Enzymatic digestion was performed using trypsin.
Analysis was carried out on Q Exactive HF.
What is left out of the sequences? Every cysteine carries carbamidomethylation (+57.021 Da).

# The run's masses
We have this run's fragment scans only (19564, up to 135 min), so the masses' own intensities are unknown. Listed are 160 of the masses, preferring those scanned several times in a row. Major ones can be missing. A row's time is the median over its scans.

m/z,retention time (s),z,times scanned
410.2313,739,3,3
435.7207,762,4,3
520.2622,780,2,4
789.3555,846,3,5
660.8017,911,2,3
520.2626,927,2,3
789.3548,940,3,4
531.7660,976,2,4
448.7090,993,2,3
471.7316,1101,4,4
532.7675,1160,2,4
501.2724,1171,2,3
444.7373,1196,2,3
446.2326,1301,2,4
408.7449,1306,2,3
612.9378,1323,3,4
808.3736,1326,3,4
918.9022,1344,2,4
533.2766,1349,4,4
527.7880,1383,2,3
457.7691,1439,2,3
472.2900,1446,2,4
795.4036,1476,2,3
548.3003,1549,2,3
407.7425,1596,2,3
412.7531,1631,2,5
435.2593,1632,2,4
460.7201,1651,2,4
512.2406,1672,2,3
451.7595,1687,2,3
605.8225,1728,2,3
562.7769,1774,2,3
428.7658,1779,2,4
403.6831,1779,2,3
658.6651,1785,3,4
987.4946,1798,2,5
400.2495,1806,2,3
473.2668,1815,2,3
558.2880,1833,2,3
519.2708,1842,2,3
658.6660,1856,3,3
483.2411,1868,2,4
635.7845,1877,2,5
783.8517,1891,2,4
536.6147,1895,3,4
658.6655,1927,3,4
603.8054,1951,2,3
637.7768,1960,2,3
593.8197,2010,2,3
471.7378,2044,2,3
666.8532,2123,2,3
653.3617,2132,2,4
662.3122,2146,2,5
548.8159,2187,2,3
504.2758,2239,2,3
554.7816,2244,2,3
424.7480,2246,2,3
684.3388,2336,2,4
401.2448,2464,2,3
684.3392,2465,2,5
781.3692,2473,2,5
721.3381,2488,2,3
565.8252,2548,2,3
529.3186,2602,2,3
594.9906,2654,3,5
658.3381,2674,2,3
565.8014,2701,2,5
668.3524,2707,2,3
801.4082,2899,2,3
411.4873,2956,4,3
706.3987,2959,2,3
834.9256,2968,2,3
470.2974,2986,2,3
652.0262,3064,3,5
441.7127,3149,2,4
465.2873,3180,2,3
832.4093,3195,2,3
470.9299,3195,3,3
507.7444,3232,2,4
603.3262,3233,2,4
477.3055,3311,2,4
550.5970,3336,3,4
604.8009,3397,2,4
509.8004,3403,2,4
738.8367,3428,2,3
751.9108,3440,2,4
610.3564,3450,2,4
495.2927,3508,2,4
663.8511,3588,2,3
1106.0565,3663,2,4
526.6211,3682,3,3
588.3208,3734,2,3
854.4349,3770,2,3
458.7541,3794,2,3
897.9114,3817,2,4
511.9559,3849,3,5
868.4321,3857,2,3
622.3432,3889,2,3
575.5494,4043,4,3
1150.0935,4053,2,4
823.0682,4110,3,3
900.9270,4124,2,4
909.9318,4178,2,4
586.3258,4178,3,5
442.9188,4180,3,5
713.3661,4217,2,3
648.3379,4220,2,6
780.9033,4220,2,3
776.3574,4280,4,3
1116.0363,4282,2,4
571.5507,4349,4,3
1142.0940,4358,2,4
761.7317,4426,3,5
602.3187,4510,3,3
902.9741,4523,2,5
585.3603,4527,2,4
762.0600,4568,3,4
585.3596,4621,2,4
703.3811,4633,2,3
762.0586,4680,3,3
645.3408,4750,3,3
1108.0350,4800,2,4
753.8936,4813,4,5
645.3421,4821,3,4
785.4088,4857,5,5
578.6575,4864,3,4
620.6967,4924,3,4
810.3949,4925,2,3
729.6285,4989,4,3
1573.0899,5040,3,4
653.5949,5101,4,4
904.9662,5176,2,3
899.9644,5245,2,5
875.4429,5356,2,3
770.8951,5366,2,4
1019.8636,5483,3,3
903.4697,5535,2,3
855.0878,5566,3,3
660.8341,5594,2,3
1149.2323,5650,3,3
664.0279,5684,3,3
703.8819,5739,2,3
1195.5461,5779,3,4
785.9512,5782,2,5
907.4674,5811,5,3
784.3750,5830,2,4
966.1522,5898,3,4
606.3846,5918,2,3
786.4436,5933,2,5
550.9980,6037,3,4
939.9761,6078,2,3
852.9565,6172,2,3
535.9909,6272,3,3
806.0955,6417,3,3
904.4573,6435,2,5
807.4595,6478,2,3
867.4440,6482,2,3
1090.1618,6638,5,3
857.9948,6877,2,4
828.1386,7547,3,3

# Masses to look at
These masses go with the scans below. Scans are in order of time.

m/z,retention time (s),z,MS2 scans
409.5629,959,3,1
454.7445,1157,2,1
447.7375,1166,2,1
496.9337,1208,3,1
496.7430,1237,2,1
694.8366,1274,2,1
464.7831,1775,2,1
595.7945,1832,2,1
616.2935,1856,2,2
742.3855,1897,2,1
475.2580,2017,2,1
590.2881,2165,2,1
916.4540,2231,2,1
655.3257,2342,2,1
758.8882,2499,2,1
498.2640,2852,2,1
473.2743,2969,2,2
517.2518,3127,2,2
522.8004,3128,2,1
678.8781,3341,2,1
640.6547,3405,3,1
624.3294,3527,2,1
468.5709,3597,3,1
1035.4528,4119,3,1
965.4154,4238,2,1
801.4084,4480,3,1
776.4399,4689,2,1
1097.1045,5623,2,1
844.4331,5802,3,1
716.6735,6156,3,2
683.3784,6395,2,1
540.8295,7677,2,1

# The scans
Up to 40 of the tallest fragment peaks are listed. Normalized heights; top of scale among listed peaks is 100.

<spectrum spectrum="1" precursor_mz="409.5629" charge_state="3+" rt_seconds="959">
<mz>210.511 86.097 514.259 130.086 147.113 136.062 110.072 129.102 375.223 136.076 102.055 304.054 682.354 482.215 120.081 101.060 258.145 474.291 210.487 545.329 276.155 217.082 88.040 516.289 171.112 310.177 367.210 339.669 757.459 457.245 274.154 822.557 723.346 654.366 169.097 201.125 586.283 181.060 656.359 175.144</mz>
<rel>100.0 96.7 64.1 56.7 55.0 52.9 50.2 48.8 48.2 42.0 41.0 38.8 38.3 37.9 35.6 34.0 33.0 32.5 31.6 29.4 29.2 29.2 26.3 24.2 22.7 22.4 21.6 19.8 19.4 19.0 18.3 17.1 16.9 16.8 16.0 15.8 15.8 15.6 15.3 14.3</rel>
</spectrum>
Candidates:
1) ERVEPAAVVEK	0.99
Marked peaks:
102.055 a1
129.102 y1-18
130.086 y1-17
147.113 y1
258.145 y2-18
276.155 y2
367.210 b3-18
375.223 y3
474.291 y4
514.259 b4
545.329 y5
682.354 b6

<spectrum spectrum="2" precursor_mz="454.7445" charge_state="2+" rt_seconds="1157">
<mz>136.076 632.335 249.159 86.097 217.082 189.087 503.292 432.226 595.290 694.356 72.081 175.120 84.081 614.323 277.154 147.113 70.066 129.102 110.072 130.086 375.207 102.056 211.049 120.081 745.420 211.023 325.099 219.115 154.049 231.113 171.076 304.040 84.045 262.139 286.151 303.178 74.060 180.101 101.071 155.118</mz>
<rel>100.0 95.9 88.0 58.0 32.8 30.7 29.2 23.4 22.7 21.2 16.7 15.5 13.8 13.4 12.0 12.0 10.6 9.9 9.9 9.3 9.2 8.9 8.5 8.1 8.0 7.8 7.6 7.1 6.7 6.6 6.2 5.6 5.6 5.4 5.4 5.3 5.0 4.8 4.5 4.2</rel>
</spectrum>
Candidates:
1) YIESIQR	0.99
Marked peaks:
84.045 immonium E-18
86.097 immonium L/I
101.071 immonium Q
102.056 immonium E
136.076 immonium Y
175.120 y1
249.159 a2
277.154 b2
286.151 y2-17
303.178 y2
503.292 y4
614.323 y5-18
632.335 y5
745.420 y6
Probable co-eluting peptide: SEVYGPMK (2+), giving y1 147.113, b2 217.082, y3 375.207, y4 432.226, y5 595.290, y6 694.356

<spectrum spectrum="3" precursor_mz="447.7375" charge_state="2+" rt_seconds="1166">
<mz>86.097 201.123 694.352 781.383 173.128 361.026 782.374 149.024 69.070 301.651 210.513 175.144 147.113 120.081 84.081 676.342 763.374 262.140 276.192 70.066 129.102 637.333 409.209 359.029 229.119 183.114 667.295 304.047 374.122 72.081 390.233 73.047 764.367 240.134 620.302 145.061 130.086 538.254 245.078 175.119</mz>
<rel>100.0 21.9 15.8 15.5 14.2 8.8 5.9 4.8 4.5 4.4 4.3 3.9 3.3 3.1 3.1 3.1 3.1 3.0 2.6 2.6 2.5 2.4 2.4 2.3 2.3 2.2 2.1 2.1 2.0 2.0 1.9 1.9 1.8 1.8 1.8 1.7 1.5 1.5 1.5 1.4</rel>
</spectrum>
Candidates:
1) SIREFDK	0.85
Marked peaks:
84.081 immonium K-17
86.097 immonium L/I
120.081 immonium F
129.102 y1-18
130.086 y1-17
147.113 y1
173.128 a2
183.114 b2-18
201.123 b2
262.140 y2
409.209 y3
538.254 y4
676.342 y5-18
694.352 y5

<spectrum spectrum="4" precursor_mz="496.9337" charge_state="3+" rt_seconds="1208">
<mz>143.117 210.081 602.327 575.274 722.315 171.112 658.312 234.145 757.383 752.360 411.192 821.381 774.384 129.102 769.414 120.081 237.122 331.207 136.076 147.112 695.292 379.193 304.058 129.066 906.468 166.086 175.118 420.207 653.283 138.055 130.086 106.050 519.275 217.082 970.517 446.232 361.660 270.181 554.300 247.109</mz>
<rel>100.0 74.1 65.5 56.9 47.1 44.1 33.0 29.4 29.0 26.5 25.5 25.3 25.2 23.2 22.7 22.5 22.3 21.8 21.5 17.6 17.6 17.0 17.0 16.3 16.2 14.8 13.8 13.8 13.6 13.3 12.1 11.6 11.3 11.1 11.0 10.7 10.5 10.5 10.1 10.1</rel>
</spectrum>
Candidates:
1) VADPSLHHLVGESK	0.99
Marked peaks:
129.102 y1-18
130.086 y1-17
143.117 a2
147.112 y1
171.112 b2
234.145 y2
270.181 LVG internal
420.207 y4
519.275 y5
602.327 y11(2+)
769.414 y7
906.468 y8
970.517 b9

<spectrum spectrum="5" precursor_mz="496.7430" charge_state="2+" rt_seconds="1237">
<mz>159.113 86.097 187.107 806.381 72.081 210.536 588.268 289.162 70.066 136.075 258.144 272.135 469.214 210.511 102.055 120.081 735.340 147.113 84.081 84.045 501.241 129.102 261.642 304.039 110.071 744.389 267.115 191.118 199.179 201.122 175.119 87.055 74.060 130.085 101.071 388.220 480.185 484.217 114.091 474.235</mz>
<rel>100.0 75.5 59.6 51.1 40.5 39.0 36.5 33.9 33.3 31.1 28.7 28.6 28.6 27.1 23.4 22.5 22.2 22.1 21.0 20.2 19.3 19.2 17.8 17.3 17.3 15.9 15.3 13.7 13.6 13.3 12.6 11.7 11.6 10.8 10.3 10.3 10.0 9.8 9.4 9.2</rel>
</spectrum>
Candidates:
1) SVAFSPDNR	0.99
Marked peaks:
70.066 immonium P
72.081 immonium V
87.055 immonium N
120.081 immonium F
159.113 a2
175.119 y1
187.107 b2
258.144 b3
272.135 y2-17
289.162 y2
474.235 b5-18
484.217 y4-17
501.241 y4
588.268 y5
735.340 y6
806.381 y7

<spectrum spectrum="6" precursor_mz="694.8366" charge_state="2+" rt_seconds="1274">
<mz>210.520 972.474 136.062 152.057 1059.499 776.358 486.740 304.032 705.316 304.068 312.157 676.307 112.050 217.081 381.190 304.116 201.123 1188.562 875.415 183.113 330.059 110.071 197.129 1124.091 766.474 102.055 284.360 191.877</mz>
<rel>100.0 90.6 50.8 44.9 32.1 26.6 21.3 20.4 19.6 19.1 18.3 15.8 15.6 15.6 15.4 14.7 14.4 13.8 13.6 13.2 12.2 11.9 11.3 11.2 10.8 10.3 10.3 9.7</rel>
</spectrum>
Candidates:
1) LSESPVANAEESR	0.99
Marked peaks:
102.055 immonium E
183.113 b2-18
201.123 b2
304.116 SES internal
312.157 b3-18
486.740 y9(2+)
705.316 y6
776.358 y7
875.415 y8
972.474 y9
1059.499 y10
1188.562 y11

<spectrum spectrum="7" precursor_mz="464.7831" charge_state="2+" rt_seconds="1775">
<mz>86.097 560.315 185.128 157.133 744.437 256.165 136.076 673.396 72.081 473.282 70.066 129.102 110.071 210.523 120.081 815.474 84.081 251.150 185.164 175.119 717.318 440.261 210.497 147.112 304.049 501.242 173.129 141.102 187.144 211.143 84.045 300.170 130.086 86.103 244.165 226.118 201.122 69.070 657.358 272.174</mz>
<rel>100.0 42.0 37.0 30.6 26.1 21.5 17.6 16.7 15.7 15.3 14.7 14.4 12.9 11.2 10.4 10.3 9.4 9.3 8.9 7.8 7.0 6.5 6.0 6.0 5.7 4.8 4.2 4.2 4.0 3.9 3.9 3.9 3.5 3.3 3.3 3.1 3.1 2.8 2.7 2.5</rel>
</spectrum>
Candidates:
1) IAALSGGIAR	0.99
Marked peaks:
86.097 immonium L/I
157.133 a2
173.129 LS-28 internal
175.119 y1
185.128 b2
201.122 LS internal
256.165 b3
473.282 y5
560.315 y6
673.396 y7
744.437 y8
815.474 y9

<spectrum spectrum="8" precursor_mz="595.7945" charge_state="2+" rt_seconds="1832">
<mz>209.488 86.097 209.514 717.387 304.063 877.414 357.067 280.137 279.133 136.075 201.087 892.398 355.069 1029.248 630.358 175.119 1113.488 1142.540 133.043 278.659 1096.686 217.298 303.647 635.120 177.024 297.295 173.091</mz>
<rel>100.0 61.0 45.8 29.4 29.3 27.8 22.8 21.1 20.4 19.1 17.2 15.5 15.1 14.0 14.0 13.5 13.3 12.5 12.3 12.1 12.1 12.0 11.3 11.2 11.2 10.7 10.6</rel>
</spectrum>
Candidates:
1) EAICSVDQIR	0.99
Marked peaks:
86.097 immonium L/I
133.043 immonium C(cam)
173.091 a2
175.119 y1
201.087 b2
630.358 y5
717.387 y6
877.414 y7

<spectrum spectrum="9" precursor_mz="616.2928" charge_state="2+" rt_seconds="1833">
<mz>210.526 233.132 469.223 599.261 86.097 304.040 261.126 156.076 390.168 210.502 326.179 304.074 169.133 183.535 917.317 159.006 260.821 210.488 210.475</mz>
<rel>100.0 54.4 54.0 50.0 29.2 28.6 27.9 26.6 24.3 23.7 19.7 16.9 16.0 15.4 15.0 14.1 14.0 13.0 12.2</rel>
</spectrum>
Candidates:
1) M(ox)LEVM(ox)QAAGLH	0.90
Marked peaks:
86.097 immonium L/I
156.076 y1
233.132 a2
261.126 b2
326.179 y3
390.168 b3

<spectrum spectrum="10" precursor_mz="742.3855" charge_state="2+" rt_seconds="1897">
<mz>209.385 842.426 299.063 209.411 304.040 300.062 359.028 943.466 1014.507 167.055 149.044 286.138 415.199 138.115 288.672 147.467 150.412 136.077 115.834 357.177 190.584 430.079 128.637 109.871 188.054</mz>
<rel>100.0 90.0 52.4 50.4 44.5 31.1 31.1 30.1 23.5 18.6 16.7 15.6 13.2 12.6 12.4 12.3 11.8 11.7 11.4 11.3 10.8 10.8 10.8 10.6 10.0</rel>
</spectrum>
Candidates:
1) VADALATPPSGEEVK	0.90
Marked peaks:
286.138 b3
357.177 b4
842.426 y8
943.466 y9
1014.507 y10

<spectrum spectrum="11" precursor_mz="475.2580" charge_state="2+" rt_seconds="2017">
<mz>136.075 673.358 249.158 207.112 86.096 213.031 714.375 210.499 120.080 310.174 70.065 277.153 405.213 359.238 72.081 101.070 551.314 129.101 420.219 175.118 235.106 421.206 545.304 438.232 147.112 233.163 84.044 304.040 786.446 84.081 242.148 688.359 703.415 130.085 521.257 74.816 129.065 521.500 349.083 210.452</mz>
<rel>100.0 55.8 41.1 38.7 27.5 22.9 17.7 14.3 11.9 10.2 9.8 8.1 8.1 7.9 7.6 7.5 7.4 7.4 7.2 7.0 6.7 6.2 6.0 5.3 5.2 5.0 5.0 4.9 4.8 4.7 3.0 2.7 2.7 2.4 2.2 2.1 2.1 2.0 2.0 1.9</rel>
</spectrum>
Candidates:
1) YLGAADALR	0.95
Marked peaks:
86.096 immonium L/I
101.070 GA-28 internal
129.065 GA internal
136.075 immonium Y
175.118 y1
242.148 LGA internal
249.158 a2
277.153 b2
359.238 y3
405.213 b4
545.304 y5
673.358 y7
786.446 y8

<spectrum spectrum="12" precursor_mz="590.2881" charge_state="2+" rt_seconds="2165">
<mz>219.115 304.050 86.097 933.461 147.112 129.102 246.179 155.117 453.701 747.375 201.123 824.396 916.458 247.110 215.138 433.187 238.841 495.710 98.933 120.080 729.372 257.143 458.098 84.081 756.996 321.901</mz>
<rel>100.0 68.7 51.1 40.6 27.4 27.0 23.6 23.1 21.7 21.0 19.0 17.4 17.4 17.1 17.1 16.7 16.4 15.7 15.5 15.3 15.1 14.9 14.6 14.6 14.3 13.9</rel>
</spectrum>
Candidates:
1) M(ox)VWEGTDVVK	0.70
Marked peaks:
84.081 immonium K-17
129.102 y1-18
147.112 y1
219.115 a2
246.179 y2
247.110 b2
433.187 b3
729.372 y7-18
747.375 y7
933.461 y8

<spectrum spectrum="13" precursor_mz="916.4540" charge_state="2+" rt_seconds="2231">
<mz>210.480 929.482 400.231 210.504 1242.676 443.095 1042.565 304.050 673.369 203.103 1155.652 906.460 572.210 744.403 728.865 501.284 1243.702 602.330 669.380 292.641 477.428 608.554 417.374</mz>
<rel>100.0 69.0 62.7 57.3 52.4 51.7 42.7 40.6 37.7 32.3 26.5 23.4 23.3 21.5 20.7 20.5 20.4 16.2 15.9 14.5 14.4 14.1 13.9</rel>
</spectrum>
Candidates:
1) EQM(ox)GQSLLGQAATTPAGR	0.99
Marked peaks:
203.103 TT internal
400.231 y4
501.284 y5
572.210 b5-18
602.330 y6
673.369 y7
744.403 y8
929.482 y10
1042.565 y11
1155.652 y12
1242.676 y13

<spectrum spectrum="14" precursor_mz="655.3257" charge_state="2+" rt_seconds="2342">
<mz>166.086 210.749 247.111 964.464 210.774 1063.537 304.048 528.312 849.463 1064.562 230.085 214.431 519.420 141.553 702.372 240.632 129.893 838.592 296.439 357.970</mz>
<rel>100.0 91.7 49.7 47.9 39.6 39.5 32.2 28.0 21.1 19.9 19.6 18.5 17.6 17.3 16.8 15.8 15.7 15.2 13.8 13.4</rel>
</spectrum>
Candidates:
1) VM(ox)VDFSSPNVAK	0.90
Marked peaks:
247.111 b2
528.312 y5
702.372 y7
849.463 y8
964.464 y9
1063.537 y10

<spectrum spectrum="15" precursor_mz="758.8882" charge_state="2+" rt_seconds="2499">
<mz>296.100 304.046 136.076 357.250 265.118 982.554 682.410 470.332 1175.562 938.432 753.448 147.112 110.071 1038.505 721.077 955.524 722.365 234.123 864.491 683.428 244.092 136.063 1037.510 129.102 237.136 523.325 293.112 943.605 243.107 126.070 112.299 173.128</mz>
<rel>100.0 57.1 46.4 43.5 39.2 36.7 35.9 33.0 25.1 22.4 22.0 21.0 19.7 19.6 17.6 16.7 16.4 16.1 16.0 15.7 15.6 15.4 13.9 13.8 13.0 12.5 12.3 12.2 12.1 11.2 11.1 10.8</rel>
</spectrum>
Candidates:
1) YEGNATQAPDLPIK	0.99
Marked peaks:
129.102 y1-18
136.076 immonium Y
147.112 y1
243.107 GNA internal
265.118 a2
293.112 b2
357.250 y3
470.332 y4
682.410 y6
753.448 y7
982.554 y9

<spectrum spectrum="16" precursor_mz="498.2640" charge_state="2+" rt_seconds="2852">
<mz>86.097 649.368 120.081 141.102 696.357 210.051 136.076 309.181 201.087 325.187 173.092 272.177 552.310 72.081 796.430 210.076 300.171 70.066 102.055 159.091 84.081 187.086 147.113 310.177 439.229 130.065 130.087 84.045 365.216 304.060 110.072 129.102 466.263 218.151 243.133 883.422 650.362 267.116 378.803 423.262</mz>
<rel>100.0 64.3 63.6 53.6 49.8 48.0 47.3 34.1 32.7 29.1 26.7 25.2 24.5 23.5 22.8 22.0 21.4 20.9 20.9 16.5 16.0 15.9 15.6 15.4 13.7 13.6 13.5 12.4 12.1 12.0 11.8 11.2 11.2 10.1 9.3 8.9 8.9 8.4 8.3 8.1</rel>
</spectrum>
Candidates:
1) LWTETFAK	0.99
Marked peaks:
84.045 immonium E-18
84.081 immonium K-17
86.097 immonium L/I
102.055 immonium E
120.081 immonium F
129.102 y1-18
130.087 y1-17
147.113 y1
159.091 immonium W
218.151 y2
272.177 a2
300.171 b2
365.216 y3
466.263 y4
696.357 y6

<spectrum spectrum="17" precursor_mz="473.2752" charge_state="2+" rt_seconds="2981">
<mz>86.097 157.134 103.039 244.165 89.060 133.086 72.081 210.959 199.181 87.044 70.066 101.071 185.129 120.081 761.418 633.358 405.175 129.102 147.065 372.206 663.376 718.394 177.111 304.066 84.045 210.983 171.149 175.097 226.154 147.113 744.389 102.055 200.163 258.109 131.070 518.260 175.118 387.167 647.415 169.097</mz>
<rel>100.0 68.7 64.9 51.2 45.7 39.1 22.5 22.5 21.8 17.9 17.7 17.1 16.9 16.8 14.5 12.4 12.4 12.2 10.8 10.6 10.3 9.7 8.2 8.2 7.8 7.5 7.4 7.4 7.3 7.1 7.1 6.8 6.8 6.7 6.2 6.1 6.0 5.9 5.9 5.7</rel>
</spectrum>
Candidates: not identified

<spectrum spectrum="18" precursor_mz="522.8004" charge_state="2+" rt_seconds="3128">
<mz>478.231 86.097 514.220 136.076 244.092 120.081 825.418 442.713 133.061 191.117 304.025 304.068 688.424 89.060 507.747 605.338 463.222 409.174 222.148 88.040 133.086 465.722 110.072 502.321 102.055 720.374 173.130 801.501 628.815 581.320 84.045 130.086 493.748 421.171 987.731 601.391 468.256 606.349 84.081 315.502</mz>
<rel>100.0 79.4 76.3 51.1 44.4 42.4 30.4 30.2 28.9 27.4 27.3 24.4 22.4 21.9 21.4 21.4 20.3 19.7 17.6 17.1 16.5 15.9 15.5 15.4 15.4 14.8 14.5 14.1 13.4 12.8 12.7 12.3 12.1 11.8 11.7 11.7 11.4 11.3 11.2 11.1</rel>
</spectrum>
Candidates:
1) DQISVILEK	0.99
Marked peaks:
84.045 immonium E-18
84.081 immonium K-17
86.097 immonium L/I
88.040 a1
102.055 immonium E
130.086 y1-17
244.092 b2
502.321 y4
601.391 y5
688.424 y6
801.501 y7

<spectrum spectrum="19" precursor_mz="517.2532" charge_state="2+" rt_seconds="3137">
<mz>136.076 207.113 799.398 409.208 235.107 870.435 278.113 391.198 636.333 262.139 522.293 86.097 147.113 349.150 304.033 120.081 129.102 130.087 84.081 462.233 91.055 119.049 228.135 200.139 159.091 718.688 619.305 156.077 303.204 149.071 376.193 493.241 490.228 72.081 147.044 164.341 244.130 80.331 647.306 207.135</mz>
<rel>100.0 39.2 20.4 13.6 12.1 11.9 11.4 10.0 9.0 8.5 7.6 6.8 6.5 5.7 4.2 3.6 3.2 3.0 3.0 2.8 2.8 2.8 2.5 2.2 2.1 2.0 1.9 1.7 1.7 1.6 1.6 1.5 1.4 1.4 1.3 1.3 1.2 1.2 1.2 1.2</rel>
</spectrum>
Candidates:
1) YAYNLFDK	0.99
Marked peaks:
84.081 immonium K-17
86.097 immonium L/I
120.081 immonium F
129.102 y1-18
130.087 y1-17
136.076 immonium Y
147.113 y1
200.139 NL-28 internal
207.113 a2
228.135 NL internal
235.107 b2
244.130 y2-18
262.139 y2
278.113 YN internal
349.150 AYN internal
391.198 y3-18
409.208 y3
462.233 AYNL internal
490.228 NLFD internal
522.293 y4
619.305 y5-17
636.333 y5
799.398 y6
870.435 y7

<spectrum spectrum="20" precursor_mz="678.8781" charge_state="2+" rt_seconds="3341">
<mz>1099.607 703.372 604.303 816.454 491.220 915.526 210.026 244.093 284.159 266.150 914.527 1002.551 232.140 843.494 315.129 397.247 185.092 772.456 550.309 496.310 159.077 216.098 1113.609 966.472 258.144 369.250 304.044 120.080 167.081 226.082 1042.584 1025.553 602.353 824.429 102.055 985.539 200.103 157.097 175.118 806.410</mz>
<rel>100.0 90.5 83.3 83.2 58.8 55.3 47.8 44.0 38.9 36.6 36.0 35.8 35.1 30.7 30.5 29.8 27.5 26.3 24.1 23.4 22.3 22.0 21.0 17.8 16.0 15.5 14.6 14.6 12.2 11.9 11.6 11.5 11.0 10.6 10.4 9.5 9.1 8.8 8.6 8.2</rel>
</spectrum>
Candidates:
1) TGVPSVIVIGSDGR	0.99
Marked peaks:
157.097 GV internal
159.077 b2
167.081 PS-18 internal
175.118 y1
185.092 PS internal
232.140 y2
258.144 b3
266.150 VPS-18 internal
284.159 VPS internal
491.220 y5
496.310 PSVIV internal
550.309 y11(2+)
604.303 y6
703.372 y7
816.454 y8
915.526 y9
1002.551 y10
1099.607 y11

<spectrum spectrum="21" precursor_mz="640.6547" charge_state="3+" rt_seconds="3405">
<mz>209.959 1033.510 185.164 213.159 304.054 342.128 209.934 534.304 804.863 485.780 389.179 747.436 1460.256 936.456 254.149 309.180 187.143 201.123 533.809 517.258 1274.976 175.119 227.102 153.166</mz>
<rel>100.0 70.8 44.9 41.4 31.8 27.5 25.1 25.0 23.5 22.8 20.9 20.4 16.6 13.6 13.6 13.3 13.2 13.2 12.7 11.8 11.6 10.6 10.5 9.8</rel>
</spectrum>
Candidates:
1) LVVPEDSFPSSSSLYHR	0.90
Marked peaks:
175.119 y1
185.164 a2
213.159 b2
342.128 PED internal
517.258 y9(2+)
804.863 y14(2+)
936.456 y8
1033.510 y9

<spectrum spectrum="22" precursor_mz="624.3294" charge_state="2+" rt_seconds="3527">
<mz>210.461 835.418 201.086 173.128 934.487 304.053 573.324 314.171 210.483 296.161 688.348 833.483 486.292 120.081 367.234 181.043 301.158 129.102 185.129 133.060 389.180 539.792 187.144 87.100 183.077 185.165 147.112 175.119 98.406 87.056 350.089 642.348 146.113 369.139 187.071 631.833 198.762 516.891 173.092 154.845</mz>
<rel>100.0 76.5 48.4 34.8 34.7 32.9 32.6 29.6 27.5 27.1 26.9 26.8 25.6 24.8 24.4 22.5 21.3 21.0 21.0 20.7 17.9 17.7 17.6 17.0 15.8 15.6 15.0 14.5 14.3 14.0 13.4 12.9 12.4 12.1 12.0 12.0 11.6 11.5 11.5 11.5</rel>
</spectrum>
Candidates:
1) EALVFDSPELK	0.99
Marked peaks:
120.081 immonium F
129.102 y1-18
147.112 y1
173.092 a2
183.077 b2-18
201.086 b2
296.161 b3-18
314.171 b3
486.292 y4
573.324 y5
688.348 y6
835.418 y7
934.487 y8

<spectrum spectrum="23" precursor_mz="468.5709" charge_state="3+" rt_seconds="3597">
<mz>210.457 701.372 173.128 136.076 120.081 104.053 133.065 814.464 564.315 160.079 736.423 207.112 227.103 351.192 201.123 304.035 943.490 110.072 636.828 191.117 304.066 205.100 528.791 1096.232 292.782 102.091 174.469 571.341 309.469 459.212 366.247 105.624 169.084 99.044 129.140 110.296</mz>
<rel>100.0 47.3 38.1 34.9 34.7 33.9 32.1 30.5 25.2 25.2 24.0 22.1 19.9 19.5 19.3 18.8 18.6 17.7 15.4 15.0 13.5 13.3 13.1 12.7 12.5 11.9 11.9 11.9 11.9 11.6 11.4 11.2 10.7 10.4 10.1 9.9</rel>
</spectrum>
Candidates:
1) MTDLEIHEIFR	0.99
Marked peaks:
104.053 immonium M
110.072 immonium H
120.081 immonium F
205.100 a2
351.192 y5(2+)
459.212 TDLE internal
528.791 y8(2+)
564.315 y4
636.828 y10(2+)
701.372 y5
814.464 y6
943.490 y7

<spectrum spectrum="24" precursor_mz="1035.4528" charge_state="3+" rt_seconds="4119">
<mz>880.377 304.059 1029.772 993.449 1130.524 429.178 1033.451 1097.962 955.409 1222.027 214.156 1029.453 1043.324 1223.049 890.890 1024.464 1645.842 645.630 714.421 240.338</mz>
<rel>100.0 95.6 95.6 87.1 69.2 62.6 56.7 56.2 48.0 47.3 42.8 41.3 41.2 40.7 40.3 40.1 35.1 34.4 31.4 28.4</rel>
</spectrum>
Candidates:
1) QLGM(ox)SETFEGVEATGEEYHIEENFGER	0.90
Marked peaks:
214.156 a2
429.178 b4-17
880.377 y7
890.890 y15(2+)
955.409 y16(2+)
993.449 y8
1024.464 y18-18(2+)
1029.453 prec-18(3+)
1029.772 prec-17(3+)
1033.451 y18(2+)
1097.962 y19(2+)
1130.524 y9
1222.027 y21(2+)

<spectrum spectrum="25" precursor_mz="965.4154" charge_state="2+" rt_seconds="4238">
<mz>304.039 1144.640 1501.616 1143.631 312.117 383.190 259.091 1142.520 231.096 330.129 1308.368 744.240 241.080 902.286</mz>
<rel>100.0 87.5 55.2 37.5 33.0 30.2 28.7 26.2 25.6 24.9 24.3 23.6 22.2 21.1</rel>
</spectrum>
Candidates:
1) EEAVDDESDFSFLDSPK	0.90
Marked peaks:
231.096 a2
241.080 b2-18
259.091 b2
312.117 b3-18
330.129 b3
1142.520 y10
1501.616 y13

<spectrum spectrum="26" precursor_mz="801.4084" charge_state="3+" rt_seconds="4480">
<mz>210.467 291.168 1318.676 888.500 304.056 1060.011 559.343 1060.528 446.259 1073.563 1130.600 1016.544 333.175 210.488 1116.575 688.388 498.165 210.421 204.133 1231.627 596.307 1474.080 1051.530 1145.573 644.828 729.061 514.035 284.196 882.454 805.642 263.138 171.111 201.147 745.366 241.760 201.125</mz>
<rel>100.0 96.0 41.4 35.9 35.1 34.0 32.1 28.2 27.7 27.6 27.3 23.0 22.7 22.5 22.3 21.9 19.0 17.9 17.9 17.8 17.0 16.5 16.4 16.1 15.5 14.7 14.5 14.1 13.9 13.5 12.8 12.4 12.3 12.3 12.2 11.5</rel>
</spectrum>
Candidates:
1) LGLSNEFSHVSTGGGASLELLEGK	0.99
Marked peaks:
171.111 b2
204.133 y2
284.196 b3
333.175 y3
446.259 y4
559.343 y5
596.307 b6-18
688.388 y6
888.500 y8
1016.544 y10
1060.011 y21(2+)
1130.600 y12
1318.676 y14

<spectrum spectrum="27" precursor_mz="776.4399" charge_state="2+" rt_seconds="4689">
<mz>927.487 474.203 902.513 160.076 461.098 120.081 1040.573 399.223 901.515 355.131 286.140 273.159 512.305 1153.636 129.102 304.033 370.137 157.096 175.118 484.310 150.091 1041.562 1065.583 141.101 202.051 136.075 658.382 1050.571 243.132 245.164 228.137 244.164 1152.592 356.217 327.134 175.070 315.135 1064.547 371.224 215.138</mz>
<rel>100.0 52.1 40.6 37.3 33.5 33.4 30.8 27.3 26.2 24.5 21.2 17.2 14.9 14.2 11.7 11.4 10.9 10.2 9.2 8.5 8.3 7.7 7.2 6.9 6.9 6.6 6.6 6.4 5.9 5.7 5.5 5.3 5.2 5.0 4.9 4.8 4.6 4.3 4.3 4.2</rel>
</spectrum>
Candidates:
1) GVELIIPGDVVVADR	0.99
Marked peaks:
129.102 a2
157.096 b2
175.118 y1
286.140 b3
356.217 ELI internal
371.224 a4
399.223 b4
484.310 a5
512.305 b5
658.382 y6
927.487 y9
1040.573 y10
1153.636 y11

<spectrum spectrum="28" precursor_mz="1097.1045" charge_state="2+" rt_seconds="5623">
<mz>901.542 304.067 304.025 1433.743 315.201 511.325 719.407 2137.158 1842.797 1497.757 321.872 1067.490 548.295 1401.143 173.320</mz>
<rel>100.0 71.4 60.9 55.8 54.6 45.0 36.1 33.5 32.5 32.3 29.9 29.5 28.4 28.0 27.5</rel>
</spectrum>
Candidates:
1) LTFWLVGGTDTTPPPVPVPAK	0.90
Marked peaks:
315.201 y3
511.325 y5
548.295 b4
901.542 y9
1433.743 y15

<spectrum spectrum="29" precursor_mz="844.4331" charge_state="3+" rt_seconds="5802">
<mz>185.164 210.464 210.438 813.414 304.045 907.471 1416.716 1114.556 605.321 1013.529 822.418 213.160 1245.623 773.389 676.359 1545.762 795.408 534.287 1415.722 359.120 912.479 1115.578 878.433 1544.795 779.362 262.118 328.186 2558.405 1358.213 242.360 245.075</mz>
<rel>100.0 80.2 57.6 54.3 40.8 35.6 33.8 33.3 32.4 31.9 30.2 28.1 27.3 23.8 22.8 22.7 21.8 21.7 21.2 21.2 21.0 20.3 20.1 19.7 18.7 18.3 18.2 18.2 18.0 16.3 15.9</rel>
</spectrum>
Candidates:
1) VIDENFGLVEGLMTTVHAATGTQK	0.99
Marked peaks:
185.164 a2
213.160 b2
245.075 DE internal
262.118 NF internal
328.186 b3
359.120 DEN internal
534.287 y5
605.321 y6
676.359 y7
795.408 y8-18
813.414 y8
822.418 y16(2+)
907.471 y18(2+)
912.479 y9
1013.529 y10
1245.623 y12
1415.722 y14
1416.716 y14 iso1

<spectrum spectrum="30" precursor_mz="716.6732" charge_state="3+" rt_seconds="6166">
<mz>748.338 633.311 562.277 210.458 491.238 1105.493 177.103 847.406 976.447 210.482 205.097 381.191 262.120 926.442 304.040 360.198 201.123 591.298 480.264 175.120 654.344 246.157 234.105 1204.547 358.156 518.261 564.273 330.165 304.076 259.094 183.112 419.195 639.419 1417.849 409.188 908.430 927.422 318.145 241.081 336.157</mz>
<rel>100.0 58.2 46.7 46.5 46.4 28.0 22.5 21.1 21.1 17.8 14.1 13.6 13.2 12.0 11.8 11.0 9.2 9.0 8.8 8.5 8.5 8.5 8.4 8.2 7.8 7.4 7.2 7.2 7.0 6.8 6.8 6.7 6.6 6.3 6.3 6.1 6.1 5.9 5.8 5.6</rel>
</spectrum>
Candidates: unidentified

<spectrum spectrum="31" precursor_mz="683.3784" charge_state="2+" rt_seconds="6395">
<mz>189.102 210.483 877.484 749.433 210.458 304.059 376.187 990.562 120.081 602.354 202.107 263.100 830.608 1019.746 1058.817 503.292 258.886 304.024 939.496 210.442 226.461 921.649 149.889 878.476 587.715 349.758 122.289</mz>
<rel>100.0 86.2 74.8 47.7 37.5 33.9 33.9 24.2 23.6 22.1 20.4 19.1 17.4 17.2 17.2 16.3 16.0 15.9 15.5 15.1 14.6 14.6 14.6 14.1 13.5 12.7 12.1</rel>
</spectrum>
Candidates:
1) FDLLQFVNLTR	0.99
Marked peaks:
120.081 immonium F
263.100 b2
376.187 b3
503.292 y4
602.354 y5
749.433 y6
877.484 y7
990.562 y8

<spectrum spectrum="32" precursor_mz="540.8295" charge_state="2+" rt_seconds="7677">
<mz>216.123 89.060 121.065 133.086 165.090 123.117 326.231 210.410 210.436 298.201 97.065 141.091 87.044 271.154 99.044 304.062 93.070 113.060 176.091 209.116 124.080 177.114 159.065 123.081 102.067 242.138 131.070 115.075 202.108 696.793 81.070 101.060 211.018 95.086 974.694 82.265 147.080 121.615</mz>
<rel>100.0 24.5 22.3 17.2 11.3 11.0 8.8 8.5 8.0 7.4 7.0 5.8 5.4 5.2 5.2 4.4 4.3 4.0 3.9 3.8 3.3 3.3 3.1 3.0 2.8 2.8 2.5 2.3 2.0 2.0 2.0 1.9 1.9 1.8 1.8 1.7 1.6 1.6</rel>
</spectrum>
Candidates:
1) RNSVPLLPGK	0.60
Marked peaks:
271.154 b2

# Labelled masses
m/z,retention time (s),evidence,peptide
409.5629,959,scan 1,ERVEPAAVVEK
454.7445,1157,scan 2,YIESIQR
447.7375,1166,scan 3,SIREFDK
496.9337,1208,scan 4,VADPSLHHLVGESK
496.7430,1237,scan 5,SVAFSPDNR
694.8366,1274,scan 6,LSESPVANAEESR
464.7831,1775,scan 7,IAALSGGIAR
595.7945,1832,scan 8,EAICSVDQIR
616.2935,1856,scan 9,M(ox)LEVM(ox)QAAGLH
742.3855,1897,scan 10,VADALATPPSGEEVK
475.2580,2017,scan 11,YLGAADALR
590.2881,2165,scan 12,M(ox)VWEGTDVVK (uncertain)
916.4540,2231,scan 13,EQM(ox)GQSLLGQAATTPAGR
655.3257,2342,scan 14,VM(ox)VDFSSPNVAK
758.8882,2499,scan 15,YEGNATQAPDLPIK
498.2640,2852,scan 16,LWTETFAK
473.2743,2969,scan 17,unknown
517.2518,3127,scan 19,YAYNLFDK
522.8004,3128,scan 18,DQISVILEK
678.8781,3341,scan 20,TGVPSVIVIGSDGR
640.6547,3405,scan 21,LVVPEDSFPSSSSLYHR
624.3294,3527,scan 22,EALVFDSPELK
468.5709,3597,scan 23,MTDLEIHEIFR
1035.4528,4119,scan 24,QLGM(ox)SETFEGVEATGEEYHIEENFGER
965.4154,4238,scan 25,EEAVDDESDFSFLDSPK
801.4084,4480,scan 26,LGLSNEFSHVSTGGGASLELLEGK
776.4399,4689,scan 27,GVELIIPGDVVVADR
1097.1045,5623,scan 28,LTFWLVGGTDTTPPPVPVPAK
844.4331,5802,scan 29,VIDENFGLVEGLMTTVHAATGTQK
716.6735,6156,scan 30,unknown
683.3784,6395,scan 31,FDLLQFVNLTR
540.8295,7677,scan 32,RNSVPLLPGK (uncertain)